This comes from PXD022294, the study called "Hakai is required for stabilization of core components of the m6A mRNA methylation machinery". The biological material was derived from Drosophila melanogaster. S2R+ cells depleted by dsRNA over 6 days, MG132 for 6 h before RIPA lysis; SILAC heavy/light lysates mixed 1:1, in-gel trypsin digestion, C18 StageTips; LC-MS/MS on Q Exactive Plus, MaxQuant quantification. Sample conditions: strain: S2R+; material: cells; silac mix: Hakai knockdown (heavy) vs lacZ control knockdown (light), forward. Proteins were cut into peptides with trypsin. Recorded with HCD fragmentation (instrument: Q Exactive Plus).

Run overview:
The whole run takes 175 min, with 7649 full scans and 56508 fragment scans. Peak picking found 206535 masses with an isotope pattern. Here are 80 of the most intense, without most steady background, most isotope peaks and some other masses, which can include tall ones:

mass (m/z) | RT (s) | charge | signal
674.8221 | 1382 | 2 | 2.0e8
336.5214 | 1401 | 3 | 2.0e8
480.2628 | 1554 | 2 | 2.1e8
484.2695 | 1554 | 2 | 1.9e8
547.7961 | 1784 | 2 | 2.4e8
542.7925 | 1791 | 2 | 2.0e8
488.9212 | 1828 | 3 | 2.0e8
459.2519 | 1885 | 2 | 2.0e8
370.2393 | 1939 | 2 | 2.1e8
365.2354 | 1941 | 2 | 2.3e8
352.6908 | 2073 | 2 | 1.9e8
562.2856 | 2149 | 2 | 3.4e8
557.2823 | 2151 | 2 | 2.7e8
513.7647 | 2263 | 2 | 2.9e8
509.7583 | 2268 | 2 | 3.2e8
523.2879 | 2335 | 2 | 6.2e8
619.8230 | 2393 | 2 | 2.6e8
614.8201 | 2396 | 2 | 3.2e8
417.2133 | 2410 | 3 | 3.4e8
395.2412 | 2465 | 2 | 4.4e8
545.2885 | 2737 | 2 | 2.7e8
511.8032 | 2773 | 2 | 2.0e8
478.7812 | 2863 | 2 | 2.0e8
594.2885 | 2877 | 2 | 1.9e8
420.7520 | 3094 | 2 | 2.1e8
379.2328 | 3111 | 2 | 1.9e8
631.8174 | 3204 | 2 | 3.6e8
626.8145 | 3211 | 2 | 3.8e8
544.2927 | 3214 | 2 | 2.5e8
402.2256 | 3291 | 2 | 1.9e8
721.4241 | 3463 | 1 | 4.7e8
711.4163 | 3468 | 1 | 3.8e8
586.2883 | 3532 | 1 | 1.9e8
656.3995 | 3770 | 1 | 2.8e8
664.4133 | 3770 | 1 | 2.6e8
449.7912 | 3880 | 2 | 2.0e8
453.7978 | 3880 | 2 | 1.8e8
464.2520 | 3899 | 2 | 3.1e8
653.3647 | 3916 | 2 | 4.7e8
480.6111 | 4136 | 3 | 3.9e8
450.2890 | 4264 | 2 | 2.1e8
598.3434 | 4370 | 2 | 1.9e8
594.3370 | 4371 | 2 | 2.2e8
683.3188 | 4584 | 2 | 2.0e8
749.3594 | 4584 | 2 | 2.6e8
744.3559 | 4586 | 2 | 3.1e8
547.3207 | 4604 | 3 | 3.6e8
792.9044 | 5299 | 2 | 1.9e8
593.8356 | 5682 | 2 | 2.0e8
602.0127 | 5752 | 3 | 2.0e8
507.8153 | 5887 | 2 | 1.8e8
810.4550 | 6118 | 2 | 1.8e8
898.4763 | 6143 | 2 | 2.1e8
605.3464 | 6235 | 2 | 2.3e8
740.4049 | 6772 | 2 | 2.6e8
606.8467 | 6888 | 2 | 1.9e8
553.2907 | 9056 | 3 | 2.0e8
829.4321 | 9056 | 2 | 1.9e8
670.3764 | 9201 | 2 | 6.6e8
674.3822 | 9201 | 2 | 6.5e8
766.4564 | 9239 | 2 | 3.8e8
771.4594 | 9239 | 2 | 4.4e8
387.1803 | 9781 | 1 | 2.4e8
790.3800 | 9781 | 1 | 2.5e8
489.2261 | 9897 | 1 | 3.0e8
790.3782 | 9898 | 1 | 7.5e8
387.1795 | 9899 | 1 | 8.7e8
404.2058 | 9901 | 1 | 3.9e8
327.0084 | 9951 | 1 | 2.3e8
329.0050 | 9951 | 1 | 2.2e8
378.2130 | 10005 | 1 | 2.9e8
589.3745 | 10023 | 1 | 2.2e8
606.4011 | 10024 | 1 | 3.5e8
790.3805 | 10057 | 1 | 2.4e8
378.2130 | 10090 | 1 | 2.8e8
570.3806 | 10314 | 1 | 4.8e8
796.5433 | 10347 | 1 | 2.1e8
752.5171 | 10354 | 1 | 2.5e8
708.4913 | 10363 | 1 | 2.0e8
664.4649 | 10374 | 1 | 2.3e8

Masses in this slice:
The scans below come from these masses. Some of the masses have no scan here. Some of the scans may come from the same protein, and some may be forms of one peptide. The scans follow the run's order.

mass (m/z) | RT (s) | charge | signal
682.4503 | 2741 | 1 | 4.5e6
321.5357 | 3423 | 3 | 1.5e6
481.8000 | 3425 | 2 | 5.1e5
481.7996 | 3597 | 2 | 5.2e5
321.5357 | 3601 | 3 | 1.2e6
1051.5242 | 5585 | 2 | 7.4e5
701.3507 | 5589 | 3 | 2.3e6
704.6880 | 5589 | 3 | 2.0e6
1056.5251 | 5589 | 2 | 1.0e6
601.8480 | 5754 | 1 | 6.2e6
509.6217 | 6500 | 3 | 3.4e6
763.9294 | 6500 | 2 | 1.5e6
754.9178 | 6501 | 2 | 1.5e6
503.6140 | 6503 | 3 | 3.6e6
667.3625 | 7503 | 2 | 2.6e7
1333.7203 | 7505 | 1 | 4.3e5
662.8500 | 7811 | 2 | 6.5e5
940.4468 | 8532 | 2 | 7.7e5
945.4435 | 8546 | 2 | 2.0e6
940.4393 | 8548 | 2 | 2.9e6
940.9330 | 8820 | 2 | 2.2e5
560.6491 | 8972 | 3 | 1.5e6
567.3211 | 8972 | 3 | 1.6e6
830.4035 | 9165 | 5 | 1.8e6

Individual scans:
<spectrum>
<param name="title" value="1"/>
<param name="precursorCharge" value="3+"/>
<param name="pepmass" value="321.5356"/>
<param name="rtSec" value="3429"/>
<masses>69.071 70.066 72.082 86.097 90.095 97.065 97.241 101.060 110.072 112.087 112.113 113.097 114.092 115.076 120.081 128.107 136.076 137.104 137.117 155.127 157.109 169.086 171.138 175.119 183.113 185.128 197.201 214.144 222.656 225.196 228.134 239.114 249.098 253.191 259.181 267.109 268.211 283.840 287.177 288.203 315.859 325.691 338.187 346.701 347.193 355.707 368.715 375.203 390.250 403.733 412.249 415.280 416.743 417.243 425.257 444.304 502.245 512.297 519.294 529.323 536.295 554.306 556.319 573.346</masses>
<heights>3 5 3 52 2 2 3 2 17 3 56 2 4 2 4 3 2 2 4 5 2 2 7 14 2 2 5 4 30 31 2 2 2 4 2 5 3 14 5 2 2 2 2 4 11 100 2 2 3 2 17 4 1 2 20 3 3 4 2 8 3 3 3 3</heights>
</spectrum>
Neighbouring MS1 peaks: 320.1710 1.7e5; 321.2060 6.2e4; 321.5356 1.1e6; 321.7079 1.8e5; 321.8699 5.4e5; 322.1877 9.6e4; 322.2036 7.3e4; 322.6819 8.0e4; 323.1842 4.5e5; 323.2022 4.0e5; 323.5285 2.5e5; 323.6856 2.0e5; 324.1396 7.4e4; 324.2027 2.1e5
Interpreted peaks: y1 at 175.119, y3 at 444.304, y3^2 at 222.656, y4 at 573.346, y4^2 at 287.177, y5^2 at 355.707, y6^2 at 412.249, b2 at 253.191, b3 at 390.250, b4 at 519.294, y1-18 at 157.109, y3-17^2 at 214.144, y4-17 at 556.319, y5-18^2 at 346.701, y5-17^2 at 347.193, y6-17^2 at 403.733, a1 at 112.113, a2 at 225.196, parent-17^3 at 315.859, int HE-28 at 239.114, int HE-18 at 249.098, int HE at 267.109, int HELR at 536.295, imm L/I at 86.097, imm H at 110.072, imm R-17 at 112.087
Interpretation: (+26.02)-ILHELRR [very likely]
From: Phosphotransferase (Hex-A, Q9W330)

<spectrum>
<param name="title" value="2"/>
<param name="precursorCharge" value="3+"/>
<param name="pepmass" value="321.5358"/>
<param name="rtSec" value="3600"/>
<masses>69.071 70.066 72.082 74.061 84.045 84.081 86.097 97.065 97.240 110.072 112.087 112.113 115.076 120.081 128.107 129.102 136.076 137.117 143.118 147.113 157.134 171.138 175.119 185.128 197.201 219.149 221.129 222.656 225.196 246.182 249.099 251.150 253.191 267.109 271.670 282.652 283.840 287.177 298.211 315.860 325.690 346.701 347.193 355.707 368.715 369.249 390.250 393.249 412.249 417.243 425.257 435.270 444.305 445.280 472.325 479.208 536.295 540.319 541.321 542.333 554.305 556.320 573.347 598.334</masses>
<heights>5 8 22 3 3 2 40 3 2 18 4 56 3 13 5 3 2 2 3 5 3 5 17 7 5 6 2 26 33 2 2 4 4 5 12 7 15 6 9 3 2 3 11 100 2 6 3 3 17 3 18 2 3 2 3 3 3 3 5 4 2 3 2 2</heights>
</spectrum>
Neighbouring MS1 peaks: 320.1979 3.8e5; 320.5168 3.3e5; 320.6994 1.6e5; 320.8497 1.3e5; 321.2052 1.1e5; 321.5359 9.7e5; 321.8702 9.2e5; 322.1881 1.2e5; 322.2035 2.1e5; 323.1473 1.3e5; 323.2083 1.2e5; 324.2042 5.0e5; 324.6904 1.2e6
The same precursor as scan 1, but 3 min later. The peaks in common include that scan's b3, y1, y3, y3^2, y4, y4^2, y5^2 and y6^2.
Interpreted peaks: y1 at 175.119, y3 at 444.305, y3^2 at 222.656, y4 at 573.347, y4^2 at 287.177, y5^2 at 355.707, y6^2 at 412.249, b2 at 253.191, b3 at 390.250, y4-17 at 556.320, y5-18^2 at 346.701, y5-17^2 at 347.193, a1 at 112.113, a2 at 225.196, parent-17^3 at 315.860, int HE-18 at 249.099, int LH at 251.150, int HE at 267.109, int HELR at 536.295, imm E-18 at 84.045, imm L/I at 86.097, imm H at 110.072, imm R-17 at 112.087
Interpretation: (+26.02)-ILHELRR [very likely]
From: Phosphotransferase (Hex-A, Q9W330)

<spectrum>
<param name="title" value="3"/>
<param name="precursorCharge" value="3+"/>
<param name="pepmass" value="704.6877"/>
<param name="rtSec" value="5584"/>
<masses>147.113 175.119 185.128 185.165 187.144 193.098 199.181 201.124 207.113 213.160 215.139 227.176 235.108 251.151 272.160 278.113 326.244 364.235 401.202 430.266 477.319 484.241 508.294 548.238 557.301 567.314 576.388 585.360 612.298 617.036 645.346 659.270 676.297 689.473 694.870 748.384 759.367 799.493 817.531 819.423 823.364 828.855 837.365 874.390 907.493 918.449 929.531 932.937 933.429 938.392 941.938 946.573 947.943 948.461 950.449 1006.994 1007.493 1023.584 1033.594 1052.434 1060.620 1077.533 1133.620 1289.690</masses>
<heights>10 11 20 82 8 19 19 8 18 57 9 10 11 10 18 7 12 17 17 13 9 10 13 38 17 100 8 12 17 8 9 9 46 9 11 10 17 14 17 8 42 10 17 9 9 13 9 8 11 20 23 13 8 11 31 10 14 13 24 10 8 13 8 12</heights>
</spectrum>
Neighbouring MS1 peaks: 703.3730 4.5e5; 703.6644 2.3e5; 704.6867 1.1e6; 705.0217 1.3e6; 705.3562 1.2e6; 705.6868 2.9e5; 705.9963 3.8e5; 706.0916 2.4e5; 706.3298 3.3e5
Interpreted peaks: y1 at 185.128, y2 at 272.160, y3 at 401.202, y4 at 548.238, y5 at 676.297, y6 at 823.364, y7 at 938.392, y8 at 1052.434, y13^2 at 837.365, y15^2 at 950.449, y16^2 at 1006.994, b2 at 213.160, b3 at 326.244, b5 at 576.388, b6 at 689.473, b7 at 817.531, b8 at 946.573, b9 at 1060.620, b11 at 1289.690, b11^2 at 645.346, y4-64 at 484.241, y5-64 at 612.298, y5-17 at 659.270, y6-64 at 759.367, y7-64 at 874.390, y13-17^2 at 828.855, y15-64^2 at 918.449, y15-17^2 at 941.938, a2 at 185.165, int LL-28 at 199.181, int LL at 227.176, int IH at 251.151, int LIH at 364.235, int LLIH at 477.319, y16^2 isotope at 1007.493
Interpretation: VLLIHLQENNDFQM(+15.99)ESR(+10.01) [near certain]
From: Phosphotransferase (Hex-A, Q9W330)

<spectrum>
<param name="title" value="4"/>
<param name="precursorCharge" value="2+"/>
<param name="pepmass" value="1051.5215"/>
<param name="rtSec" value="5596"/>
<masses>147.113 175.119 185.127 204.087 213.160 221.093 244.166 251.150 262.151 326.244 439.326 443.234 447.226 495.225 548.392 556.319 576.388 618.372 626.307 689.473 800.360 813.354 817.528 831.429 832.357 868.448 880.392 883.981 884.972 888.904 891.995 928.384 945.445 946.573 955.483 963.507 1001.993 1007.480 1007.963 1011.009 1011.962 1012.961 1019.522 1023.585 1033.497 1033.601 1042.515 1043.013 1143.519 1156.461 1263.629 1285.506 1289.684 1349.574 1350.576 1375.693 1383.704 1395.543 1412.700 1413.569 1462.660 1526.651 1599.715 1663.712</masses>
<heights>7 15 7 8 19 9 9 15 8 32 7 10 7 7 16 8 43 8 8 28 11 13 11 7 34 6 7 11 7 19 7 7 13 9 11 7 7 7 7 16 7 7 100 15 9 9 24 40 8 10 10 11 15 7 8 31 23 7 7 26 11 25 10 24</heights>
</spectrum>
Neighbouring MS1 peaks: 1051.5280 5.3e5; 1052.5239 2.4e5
Relative to scan 3, this peptide measures about 10.01 Da lighter. Shared peaks include scan 3's b2, b3, b5, b6, b7, b8 and b11. Moved by the same mass, divided by the ion's charge: scan 3's y1 to 175.119, y2 to 262.151, y6 to 813.354, y7 to 928.384, y13^2 to 832.357.
Interpreted peaks: y1 at 175.119, y2 at 262.151, y6 at 813.354, y7 at 928.384, y9 at 1156.461, y10 at 1285.506, y11 at 1413.569, y12 at 1526.651, y13 at 1663.712, y13^2 at 832.357, y14^2 at 888.904, y15^2 at 945.445, y16^2 at 1001.993, b2 at 213.160, b3 at 326.244, b4 at 439.326, b5 at 576.388, b6 at 689.473, b7 at 817.528, b8 at 946.573, b11 at 1289.684, y11-64 at 1349.574, y12-64 at 1462.660, y13-64 at 1599.715, y13-64^2 at 800.360, y14-17^2 at 880.392, a5 at 548.392, parent-64^2 at 1019.522, parent-18^2 at 1042.515, parent-17^2 at 1043.013, int IH at 251.150, y11-64 isotope at 1350.576
Interpretation: VLLIHLQENNDFQM(+15.99)ESR [near certain]
From: Phosphotransferase (Hex-A, Q9W330)

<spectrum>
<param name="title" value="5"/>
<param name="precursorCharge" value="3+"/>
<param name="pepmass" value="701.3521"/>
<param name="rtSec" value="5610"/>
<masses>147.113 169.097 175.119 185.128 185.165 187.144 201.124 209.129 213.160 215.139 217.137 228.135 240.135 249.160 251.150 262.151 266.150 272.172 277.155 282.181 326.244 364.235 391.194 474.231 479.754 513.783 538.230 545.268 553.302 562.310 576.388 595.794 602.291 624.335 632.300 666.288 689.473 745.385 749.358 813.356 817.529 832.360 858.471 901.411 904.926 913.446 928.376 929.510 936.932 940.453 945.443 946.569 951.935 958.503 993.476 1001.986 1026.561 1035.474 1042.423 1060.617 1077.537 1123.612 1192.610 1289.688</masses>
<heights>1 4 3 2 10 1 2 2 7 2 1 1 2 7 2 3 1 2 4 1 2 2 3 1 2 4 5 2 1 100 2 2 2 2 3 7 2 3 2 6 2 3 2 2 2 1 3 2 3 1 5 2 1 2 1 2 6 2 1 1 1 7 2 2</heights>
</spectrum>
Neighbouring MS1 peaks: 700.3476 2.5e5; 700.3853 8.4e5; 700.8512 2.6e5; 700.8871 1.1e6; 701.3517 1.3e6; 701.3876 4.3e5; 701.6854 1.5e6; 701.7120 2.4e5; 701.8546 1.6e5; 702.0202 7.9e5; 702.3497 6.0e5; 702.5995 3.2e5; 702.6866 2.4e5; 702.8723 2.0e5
The same neutral mass as scan 4, at another charge and at about the same time. Recurring here: scan 4's b11, y1, y2, y6, y7, y13^2, y15^2 and y16^2.
Interpreted peaks: y1 at 175.119, y2 at 262.151, y3 at 391.194, y4 at 538.230, y5 at 666.288, y6 at 813.356, y7 at 928.376, y8 at 1042.423, y13^2 at 832.360, y15^2 at 945.443, y16^2 at 1001.986, b2 at 213.160, b3 at 326.244, b5 at 576.388, b6 at 689.473, b7 at 817.529, b8 at 946.569, b9 at 1060.617, b11 at 1289.688, y4-64 at 474.231, y5-64 at 602.291, y6-64 at 749.358, y15-64^2 at 913.446, y15-17^2 at 936.932, y16-17^2 at 993.476, a2 at 185.165, int LIH at 364.235
Interpretation: VLLIHLQENNDFQM(+15.99)ESR [near certain]
From: Phosphotransferase (Hex-A, Q9W330)

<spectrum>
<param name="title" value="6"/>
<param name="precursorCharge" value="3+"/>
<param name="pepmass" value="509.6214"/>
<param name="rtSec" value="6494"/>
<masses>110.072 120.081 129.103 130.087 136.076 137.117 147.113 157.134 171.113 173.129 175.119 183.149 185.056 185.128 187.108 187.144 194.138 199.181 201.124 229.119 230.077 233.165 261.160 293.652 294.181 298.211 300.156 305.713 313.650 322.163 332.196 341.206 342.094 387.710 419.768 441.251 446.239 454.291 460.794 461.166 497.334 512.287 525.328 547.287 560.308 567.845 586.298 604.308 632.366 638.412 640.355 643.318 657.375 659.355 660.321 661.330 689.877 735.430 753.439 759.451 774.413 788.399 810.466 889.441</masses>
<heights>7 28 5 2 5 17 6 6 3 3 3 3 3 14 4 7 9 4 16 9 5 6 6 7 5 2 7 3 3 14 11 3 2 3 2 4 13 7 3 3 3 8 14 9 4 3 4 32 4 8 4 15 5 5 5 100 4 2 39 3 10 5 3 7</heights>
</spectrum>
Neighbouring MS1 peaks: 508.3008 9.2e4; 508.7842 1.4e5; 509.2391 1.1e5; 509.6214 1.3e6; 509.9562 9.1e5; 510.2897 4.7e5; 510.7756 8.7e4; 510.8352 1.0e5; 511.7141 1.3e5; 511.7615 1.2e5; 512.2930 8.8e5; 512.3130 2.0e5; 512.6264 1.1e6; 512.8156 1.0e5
Interpreted peaks: y1 at 185.128, y2 at 332.196, y3 at 446.239, y4 at 547.287, y5 at 604.308, y6 at 661.330, y7 at 774.413, y7^2 at 387.710, y8 at 889.441, b2 at 194.138, b3 at 341.206, b4 at 454.291, b5 at 525.328, b6 at 638.412, b7 at 753.439, y5-18 at 586.298, y5-18^2 at 293.652, y6-18 at 643.318, y6-18^2 at 322.163, a5 at 497.334, int LG at 171.113, int LD-28 at 201.124, int LD at 229.119, int FL-28 at 233.165, int FL at 261.160, int LAL at 298.211, int ALD at 300.156, imm F at 120.081
Interpretation: GK(+8.01)FLALDLGGTNFR(+10.01) [near certain]
From: Phosphotransferase (Hex-A, Q9W330)

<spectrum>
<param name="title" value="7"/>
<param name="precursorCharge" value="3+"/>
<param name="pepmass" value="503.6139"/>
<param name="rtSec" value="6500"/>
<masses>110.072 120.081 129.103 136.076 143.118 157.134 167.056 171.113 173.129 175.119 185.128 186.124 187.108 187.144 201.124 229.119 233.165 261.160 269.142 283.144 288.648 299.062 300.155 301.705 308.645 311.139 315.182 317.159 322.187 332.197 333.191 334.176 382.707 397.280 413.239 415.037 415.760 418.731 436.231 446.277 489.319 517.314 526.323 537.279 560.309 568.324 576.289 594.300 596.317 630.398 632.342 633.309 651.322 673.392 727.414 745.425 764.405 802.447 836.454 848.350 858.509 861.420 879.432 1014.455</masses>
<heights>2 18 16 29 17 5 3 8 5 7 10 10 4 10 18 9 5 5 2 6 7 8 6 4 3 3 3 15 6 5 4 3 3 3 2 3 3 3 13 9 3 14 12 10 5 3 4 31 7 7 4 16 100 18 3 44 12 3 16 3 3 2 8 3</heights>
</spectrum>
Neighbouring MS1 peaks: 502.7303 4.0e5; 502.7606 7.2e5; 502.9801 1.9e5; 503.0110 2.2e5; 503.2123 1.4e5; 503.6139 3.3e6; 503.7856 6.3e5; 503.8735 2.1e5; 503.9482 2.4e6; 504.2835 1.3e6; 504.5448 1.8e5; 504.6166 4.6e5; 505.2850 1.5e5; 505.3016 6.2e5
Interpreted peaks: y1 at 175.119, y2 at 322.187, y3 at 436.231, y4 at 537.279, y4^2 at 269.142, y5 at 594.300, y6 at 651.322, y7 at 764.405, y7^2 at 382.707, y8 at 879.432, b2 at 186.124, b3 at 333.191, b4 at 446.277, b5 at 517.314, b6 at 630.398, b7 at 745.425, b8 at 858.509, y5-18 at 576.289, y5-18^2 at 288.648, y6-18 at 633.309, y6-18^2 at 317.159, y8-18 at 861.420, b3-18 at 315.182, b7-18 at 727.414, a5 at 489.319, int LG-28 at 143.118, int LA-28 at 157.134, int LG at 171.113, int LA at 185.128, int LD-28 at 201.124, int LD at 229.119, int FL-28 at 233.165, int FL at 261.160, int ALD at 300.155, int FLA at 332.197, int LALD at 413.239, imm F at 120.081
Interpretation: GKFLALDLGGTNFR [near certain]
From: Phosphotransferase (Hex-A, Q9W330)

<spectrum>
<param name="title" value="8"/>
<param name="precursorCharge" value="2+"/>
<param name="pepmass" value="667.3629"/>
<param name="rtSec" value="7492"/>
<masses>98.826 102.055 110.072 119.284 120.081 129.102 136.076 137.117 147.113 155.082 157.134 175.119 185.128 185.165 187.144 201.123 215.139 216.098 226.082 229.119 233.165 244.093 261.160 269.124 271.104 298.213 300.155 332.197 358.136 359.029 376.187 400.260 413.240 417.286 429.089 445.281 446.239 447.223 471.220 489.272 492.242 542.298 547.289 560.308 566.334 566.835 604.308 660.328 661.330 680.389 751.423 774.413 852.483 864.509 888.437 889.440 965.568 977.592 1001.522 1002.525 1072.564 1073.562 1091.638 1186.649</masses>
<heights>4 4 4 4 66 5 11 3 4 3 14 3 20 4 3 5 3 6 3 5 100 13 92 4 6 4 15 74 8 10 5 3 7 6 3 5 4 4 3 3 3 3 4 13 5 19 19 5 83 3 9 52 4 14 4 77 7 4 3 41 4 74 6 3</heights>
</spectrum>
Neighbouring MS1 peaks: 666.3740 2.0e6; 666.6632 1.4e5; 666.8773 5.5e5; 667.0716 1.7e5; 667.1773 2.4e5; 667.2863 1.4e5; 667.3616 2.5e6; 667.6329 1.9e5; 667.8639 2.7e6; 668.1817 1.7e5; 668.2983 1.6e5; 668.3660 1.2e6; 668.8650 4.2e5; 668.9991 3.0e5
Compared with scan 6, the neutral mass is about 193.13 Da lighter. Shared peaks include that scan's y1, y3, y4, y5, y6, y7 and y8. Moved by the same mass: scan 6's b4 to 261.160 (b2 here), b5 to 332.197 (b3 here), b6 to 445.281 (b4 here), b7 to 560.308 (b5 here).
Interpreted peaks: y1 at 185.128, y3 at 446.239, y4 at 547.289, y5 at 604.308, y6 at 661.330, y7 at 774.413, y8 at 889.440, y10 at 1073.562, y11 at 1186.649, b2 at 261.160, b3 at 332.197, b4 at 445.281, b5 at 560.308, b10 at 1002.525, b5-18 at 542.298, a2 at 233.165, a4 at 417.286, int LD-28 at 201.123, int TN at 216.098, int LD at 229.119, int LAL at 298.213, int ALD at 300.155, int LALD at 413.240, imm F at 120.081
Interpretation: FLALDLGGTNFR(+10.01) [near certain]
From: Phosphotransferase (Hex-A, Q9W330)

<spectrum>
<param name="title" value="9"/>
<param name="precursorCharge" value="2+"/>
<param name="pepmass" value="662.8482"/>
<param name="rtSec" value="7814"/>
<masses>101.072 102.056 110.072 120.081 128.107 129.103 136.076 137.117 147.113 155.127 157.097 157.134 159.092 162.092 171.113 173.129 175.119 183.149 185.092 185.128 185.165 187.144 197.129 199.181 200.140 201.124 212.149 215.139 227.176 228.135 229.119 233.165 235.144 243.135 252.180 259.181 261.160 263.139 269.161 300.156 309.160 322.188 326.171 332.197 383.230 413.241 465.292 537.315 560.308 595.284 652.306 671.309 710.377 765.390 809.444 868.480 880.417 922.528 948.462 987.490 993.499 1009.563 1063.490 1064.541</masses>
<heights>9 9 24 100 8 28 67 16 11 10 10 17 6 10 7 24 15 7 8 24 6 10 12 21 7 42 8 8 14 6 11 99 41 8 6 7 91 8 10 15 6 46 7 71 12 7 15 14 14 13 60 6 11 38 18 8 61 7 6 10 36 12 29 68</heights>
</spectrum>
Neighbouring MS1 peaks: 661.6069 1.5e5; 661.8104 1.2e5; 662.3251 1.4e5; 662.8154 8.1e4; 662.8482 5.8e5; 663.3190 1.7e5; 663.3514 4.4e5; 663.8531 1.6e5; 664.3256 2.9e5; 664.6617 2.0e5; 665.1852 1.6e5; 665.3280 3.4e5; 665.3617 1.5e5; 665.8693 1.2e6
Relative to scan 8, this peptide measures about 9.03 Da lighter. Shared peaks include scan 8's b2, b3 and b5. Shifted by that mass: that scan's y5 to 595.284, y6 to 652.306, y7 to 765.390, y8 to 880.417, y10 to 1064.541.
Interpreted peaks: y1 at 175.119, y2 at 322.188, y5 at 595.284, y6 at 652.306, y7 at 765.390, y8 at 880.417, y9 at 993.499, y10 at 1064.541, b2 at 261.160, b3 at 332.197, b5 at 560.308, a2 at 233.165, int LA-28 at 157.134, int LG at 171.113, int LA at 185.128, int LD-28 at 201.124, int LGG at 228.135, int LD at 229.119, int ALD at 300.156, int LALD at 413.241, imm F at 120.081
Interpretation: FLALDLGGTN(+0.98)FR [near certain]
From: Phosphotransferase (Hex-A, Q9W330)

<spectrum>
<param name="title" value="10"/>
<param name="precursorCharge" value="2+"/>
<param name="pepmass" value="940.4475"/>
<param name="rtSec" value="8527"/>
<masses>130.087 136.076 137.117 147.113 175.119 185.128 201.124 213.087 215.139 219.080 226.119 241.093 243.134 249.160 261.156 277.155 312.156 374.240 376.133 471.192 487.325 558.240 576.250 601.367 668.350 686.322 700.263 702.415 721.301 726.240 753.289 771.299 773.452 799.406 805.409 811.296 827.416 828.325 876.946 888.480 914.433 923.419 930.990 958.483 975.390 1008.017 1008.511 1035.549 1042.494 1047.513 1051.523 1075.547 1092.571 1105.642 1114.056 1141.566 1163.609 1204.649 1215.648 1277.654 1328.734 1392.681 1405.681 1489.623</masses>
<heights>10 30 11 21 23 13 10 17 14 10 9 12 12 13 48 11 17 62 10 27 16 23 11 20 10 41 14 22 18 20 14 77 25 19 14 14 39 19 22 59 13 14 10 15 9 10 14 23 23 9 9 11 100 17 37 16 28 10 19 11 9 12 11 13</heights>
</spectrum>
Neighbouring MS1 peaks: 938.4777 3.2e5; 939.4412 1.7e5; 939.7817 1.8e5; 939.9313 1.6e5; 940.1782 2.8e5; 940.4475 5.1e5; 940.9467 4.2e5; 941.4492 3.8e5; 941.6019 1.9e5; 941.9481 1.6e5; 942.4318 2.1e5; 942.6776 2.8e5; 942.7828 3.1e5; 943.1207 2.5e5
Interpreted peaks: y1 at 175.119, y6 at 686.322, y7 at 799.406, y8 at 914.433, y9 at 1042.494, y10 at 1141.566, y12 at 1405.681, b2 at 376.133, b4 at 576.250, b4-18 at 558.240, b5-18 at 721.301, imm Y at 136.076
Interpretation: C(+125.05)FVTYVQDLPNGNER [very likely]
From: Phosphotransferase (Hex-A, Q9W330)

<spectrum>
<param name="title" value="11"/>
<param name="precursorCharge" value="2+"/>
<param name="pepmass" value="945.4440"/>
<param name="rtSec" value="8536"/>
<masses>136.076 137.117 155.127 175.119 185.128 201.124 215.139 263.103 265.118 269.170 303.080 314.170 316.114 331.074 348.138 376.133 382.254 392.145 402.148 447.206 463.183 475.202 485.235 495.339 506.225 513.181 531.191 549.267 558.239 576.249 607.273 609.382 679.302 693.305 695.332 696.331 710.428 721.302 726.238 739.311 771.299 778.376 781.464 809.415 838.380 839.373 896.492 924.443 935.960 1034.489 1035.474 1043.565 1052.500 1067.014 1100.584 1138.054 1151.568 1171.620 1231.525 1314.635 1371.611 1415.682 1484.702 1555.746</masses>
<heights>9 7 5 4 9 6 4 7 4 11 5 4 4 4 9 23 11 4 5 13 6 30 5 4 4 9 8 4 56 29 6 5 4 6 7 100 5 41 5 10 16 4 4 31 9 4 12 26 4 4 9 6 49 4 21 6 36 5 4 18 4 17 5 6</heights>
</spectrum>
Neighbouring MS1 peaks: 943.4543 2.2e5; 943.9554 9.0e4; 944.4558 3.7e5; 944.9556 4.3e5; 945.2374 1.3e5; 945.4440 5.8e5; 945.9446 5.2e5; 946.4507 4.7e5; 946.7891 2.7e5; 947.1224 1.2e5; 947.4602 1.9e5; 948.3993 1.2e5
Compared with scan 10, this peptide measures about 9.99 Da heavier. Recurring here: scan 10's b2 and b4. Moved by the same mass: that scan's y6 to 696.331, y7 to 809.415, y8 to 924.443, y9 to 1052.500, y10 to 1151.568.
Interpreted peaks: y1 at 185.128, y2 at 314.170, y4 at 485.235, y6 at 696.331, y7 at 809.415, y8 at 924.443, y9 at 1052.500, y10 at 1151.568, y11 at 1314.635, y12 at 1415.682, b2 at 376.133, b3 at 475.202, b4 at 576.249, b5 at 739.311, b6 at 838.380, y6-17 at 679.302, y9-18 at 1034.489, y9-17 at 1035.474, b4-18 at 558.239, b5-18 at 721.302, a2 at 348.138, a3 at 447.206, int VT at 201.124, int TY at 265.118, int YVQD at 506.225, imm Y at 136.076
Interpretation: C(+125.05)FVTYVQDLPNGNER(+10.01) [near certain]
From: Phosphotransferase (Hex-A, Q9W330)

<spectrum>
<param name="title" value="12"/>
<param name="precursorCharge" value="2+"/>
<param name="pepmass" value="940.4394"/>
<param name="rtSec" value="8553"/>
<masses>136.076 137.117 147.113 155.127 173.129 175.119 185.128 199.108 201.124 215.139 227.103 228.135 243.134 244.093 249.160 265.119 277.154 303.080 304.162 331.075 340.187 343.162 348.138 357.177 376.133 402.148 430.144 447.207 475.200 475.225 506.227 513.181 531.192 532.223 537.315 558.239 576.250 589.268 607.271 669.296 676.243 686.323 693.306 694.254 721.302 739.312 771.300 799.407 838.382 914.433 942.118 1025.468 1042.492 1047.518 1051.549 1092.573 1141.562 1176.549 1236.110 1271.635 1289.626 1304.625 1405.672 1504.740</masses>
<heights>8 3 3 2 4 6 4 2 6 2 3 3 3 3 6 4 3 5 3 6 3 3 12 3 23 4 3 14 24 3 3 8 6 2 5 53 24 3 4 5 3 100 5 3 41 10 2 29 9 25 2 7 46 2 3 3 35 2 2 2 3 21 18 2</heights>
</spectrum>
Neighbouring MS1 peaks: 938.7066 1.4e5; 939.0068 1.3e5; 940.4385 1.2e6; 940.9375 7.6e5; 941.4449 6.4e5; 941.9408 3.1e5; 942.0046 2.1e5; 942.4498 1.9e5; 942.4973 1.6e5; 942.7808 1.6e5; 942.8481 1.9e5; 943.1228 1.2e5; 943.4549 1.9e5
The same precursor as scan 10 and at about the same time. Shared peaks include that scan's b2, b4, y1, y6, y7, y8, y9 and y10.
Interpreted peaks: y1 at 175.119, y2 at 304.162, y4 at 475.225, y5 at 589.268, y6 at 686.323, y7 at 799.407, y8 at 914.433, y9 at 1042.492, y10 at 1141.562, y11 at 1304.625, y13 at 1504.740, b2 at 376.133, b3 at 475.200, b4 at 576.250, b5 at 739.312, b6 at 838.382, y6-17 at 669.296, y9-17 at 1025.468, b4-18 at 558.239, b5-18 at 721.302, b9-18 at 1176.549, a2 at 348.138, a3 at 447.207, int VT-28 at 173.129, int VT at 201.124, int VQ at 228.135, int QD at 244.093, int TY at 265.119, int VQD at 343.162, int QDL at 357.177, int YVQD at 506.227, imm Y at 136.076
Interpretation: C(+125.05)FVTYVQDLPNGNER [near certain]
From: Phosphotransferase (Hex-A, Q9W330)

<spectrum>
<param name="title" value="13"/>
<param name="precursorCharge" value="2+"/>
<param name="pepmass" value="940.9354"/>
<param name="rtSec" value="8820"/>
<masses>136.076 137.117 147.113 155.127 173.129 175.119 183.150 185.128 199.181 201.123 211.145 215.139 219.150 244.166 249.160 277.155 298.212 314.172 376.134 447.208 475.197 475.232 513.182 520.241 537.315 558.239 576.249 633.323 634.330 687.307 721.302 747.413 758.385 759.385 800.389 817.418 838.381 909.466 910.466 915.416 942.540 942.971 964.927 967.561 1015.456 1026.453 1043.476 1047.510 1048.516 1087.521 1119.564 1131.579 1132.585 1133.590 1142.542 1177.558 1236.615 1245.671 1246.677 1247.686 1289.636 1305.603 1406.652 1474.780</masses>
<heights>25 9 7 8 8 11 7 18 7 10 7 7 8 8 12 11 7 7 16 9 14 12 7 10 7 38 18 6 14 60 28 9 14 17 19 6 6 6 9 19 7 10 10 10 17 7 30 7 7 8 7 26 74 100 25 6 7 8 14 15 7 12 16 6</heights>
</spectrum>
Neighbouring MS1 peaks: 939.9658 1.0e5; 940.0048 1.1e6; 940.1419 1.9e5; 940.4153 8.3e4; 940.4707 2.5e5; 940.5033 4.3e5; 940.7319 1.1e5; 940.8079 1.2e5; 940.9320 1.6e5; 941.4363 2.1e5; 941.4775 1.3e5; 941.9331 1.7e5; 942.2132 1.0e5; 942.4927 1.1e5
Compared with scan 10, the neutral mass is about 0.98 Da heavier. Shared peaks include scan 10's b2, b4 and y1. Moved by the same mass: scan 10's y6 to 687.307, y7 to 800.389, y8 to 915.416, y9 to 1043.476, y10 to 1142.542.
Interpreted peaks: y1 at 175.119, y6 at 687.307, y7 at 800.389, y8 at 915.416, y9 at 1043.476, y10 at 1142.542, y11 at 1305.603, b2 at 376.134, b3 at 475.197, b4 at 576.249, b6 at 838.381, y9-17 at 1026.453, b4-18 at 558.239, b5-18 at 721.302, a3 at 447.208, imm Y at 136.076
Interpretation: C(+125.05)FVTYVQDLPN(+0.98)GNER [very likely]
From: Phosphotransferase (Hex-A, Q9W330)

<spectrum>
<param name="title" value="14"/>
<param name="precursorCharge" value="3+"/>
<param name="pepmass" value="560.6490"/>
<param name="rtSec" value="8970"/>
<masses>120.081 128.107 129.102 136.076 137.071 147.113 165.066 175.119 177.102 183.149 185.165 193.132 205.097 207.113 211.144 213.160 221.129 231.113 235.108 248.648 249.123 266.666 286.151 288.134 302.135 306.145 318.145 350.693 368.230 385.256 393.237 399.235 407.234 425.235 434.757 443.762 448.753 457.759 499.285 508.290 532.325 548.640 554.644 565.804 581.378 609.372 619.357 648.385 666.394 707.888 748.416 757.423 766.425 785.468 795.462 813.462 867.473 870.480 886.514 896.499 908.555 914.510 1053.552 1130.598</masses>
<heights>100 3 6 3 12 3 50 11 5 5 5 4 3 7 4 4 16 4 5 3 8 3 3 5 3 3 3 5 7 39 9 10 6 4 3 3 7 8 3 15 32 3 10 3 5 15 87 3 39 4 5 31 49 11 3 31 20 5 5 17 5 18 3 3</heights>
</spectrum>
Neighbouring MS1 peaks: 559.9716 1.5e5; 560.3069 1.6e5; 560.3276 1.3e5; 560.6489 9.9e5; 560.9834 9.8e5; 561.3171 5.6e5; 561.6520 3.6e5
Interpreted peaks: y1 at 175.119, y3 at 385.256, y3^2 at 193.132, y4 at 532.325, y4^2 at 266.666, y5 at 619.357, y6 at 766.425, y7 at 867.473, b2 at 286.151, b3 at 399.235, b4^2 at 248.648, b5 at 609.372, b6 at 666.394, b7 at 813.462, b7^2 at 407.234, b8 at 914.510, b8^2 at 457.759, y3-17 at 368.230, y6-18 at 748.416, y7-18^2 at 425.235, y9-18 at 1053.552, b6-18 at 648.385, b8-18 at 896.499, b8-18^2 at 448.753, b10-18 at 1130.598, b10-18^2 at 565.804, a5 at 581.378, a7 at 785.468, a8 at 886.514, parent-18^3 at 554.644, int GF-28 at 177.102, int LP-28 at 183.149, int GF at 205.097, int FS-28 at 207.113, int LP at 211.144, int FT-28 at 221.129, int FT-18 at 231.113, int FS at 235.108, int FT at 249.123, int GFT-18 at 288.134, int GFT at 306.145, imm F at 120.081
Interpretation: ERLPLGFTFSFPLR [near certain]
From: Phosphotransferase (Hex-A, Q9W330)

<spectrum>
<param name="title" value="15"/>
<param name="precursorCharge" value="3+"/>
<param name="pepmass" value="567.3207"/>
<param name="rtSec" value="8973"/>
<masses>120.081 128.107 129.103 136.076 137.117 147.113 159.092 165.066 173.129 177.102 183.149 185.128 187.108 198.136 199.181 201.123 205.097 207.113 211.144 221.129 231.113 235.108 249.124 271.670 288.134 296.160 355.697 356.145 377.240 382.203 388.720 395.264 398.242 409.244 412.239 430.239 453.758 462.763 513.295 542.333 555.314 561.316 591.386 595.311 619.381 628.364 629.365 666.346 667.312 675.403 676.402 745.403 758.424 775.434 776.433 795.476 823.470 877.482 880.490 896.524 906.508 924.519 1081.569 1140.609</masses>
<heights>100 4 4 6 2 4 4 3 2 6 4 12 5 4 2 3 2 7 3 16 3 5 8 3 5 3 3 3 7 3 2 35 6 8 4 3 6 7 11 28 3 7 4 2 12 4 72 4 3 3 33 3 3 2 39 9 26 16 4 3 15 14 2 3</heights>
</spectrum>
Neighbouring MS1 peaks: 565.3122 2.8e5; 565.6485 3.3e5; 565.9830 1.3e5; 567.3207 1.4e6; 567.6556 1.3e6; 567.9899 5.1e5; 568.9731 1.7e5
Interpreted peaks: y1 at 185.128, y3 at 395.264, y3^2 at 198.136, y4 at 542.333, y4^2 at 271.670, y5 at 629.365, y6 at 776.433, y6^2 at 388.720, y7 at 877.482, y9 at 1081.569, b2 at 296.160, b3 at 409.244, b5 at 619.381, b6 at 676.402, b7 at 823.470, b7^2 at 412.239, b8 at 924.519, b8^2 at 462.763, y7-18^2 at 430.239, b8-18 at 906.508, b8-18^2 at 453.758, b10-18 at 1140.609, a5 at 591.386, a7 at 795.476, a8 at 896.524, parent-18^3 at 561.316, int GF-28 at 177.102, int LP-28 at 183.149, int GF at 205.097, int FS-28 at 207.113, int LP at 211.144, int FT-28 at 221.129, int FT-18 at 231.113, int FS at 235.108, int FT at 249.124, imm F at 120.081
Interpretation: ER(+10.01)LPLGFTFSFPLR(+10.01) [near certain]
From: Phosphotransferase (Hex-A, Q9W330)

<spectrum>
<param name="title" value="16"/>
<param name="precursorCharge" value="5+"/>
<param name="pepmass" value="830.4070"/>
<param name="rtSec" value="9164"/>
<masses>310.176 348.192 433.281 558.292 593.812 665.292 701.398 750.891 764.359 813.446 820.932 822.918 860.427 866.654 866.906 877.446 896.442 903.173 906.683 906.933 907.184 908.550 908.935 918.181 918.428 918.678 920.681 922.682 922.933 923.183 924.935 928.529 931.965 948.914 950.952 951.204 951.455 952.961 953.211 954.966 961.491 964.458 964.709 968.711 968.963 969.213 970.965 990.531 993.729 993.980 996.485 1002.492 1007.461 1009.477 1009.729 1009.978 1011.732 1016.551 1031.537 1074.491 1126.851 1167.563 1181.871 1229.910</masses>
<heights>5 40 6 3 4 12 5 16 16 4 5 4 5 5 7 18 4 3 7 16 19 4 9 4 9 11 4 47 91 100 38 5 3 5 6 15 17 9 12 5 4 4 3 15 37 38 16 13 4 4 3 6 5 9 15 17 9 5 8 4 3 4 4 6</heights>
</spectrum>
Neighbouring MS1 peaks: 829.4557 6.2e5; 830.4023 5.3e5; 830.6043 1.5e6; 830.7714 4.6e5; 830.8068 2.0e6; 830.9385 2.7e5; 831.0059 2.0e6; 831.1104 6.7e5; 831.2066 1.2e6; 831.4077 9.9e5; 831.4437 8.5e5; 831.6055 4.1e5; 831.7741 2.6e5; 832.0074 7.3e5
Interpreted peaks: y2 at 310.176, y7 at 860.427, y8 at 1007.461, y15^2 at 948.914, y31^3 at 1229.910, b3 at 348.192
Interpretation: IYAIPQHIM(+15.99)IGSGTQLFDHIAEC(+125.05)LSNFM(+15.99)AEHNVYK [toss-up]
From: Phosphotransferase (Hex-A, Q9W330), if the peptide is right

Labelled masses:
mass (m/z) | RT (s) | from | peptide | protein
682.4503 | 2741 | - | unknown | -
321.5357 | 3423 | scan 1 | (+26.02)-ILHELRR | Hex-A
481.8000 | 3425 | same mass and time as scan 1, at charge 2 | (+26.02)-ILHELRR | Hex-A
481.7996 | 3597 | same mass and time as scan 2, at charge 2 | (+26.02)-ILHELRR | Hex-A
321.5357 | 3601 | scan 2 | (+26.02)-ILHELRR | Hex-A
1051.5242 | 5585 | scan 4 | VLLIHLQENNDFQM(+15.99)ESR | Hex-A
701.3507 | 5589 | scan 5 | VLLIHLQENNDFQM(+15.99)ESR | Hex-A
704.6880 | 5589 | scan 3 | VLLIHLQENNDFQM(+15.99)ESR(+10.01) | Hex-A
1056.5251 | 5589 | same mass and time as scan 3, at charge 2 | VLLIHLQENNDFQM(+15.99)ESR(+10.01) | Hex-A
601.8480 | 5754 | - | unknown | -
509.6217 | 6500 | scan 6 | GK(+8.01)FLALDLGGTNFR(+10.01) | Hex-A
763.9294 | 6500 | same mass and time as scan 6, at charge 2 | GK(+8.01)FLALDLGGTNFR(+10.01) | Hex-A
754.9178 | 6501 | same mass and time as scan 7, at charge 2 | GKFLALDLGGTNFR | Hex-A
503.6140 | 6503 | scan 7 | GKFLALDLGGTNFR | Hex-A
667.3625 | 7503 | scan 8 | FLALDLGGTNFR(+10.01) | Hex-A
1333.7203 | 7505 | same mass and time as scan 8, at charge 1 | FLALDLGGTNFR(+10.01) | Hex-A
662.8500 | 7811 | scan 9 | FLALDLGGTN(+0.98)FR | Hex-A
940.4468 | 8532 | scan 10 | C(+125.05)FVTYVQDLPNGNER | Hex-A
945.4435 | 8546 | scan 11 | C(+125.05)FVTYVQDLPNGNER(+10.01) | Hex-A
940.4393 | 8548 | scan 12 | C(+125.05)FVTYVQDLPNGNER | Hex-A
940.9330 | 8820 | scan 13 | C(+125.05)FVTYVQDLPN(+0.98)GNER | Hex-A
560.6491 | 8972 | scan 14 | ERLPLGFTFSFPLR | Hex-A
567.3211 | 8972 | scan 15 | ER(+10.01)LPLGFTFSFPLR(+10.01) | Hex-A
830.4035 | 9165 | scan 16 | IYAIPQHIM(+15.99)IGSGTQLFDHIAEC(+125.05)LSNFM(+15.99)AEHNVYK (uncertain) | Hex-A, if the peptide is right

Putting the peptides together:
- Scans 1, 2, 3, 4, 5, 6, 7, 8, 9, 10, 11, 12, 13, 14 and 15: 6 peptides of Phosphotransferase (Hex-A, Q9W330). These scans cover residues 116-122, 136-181 and 217-230 of its 541 residues. Scan 16 may belong here too.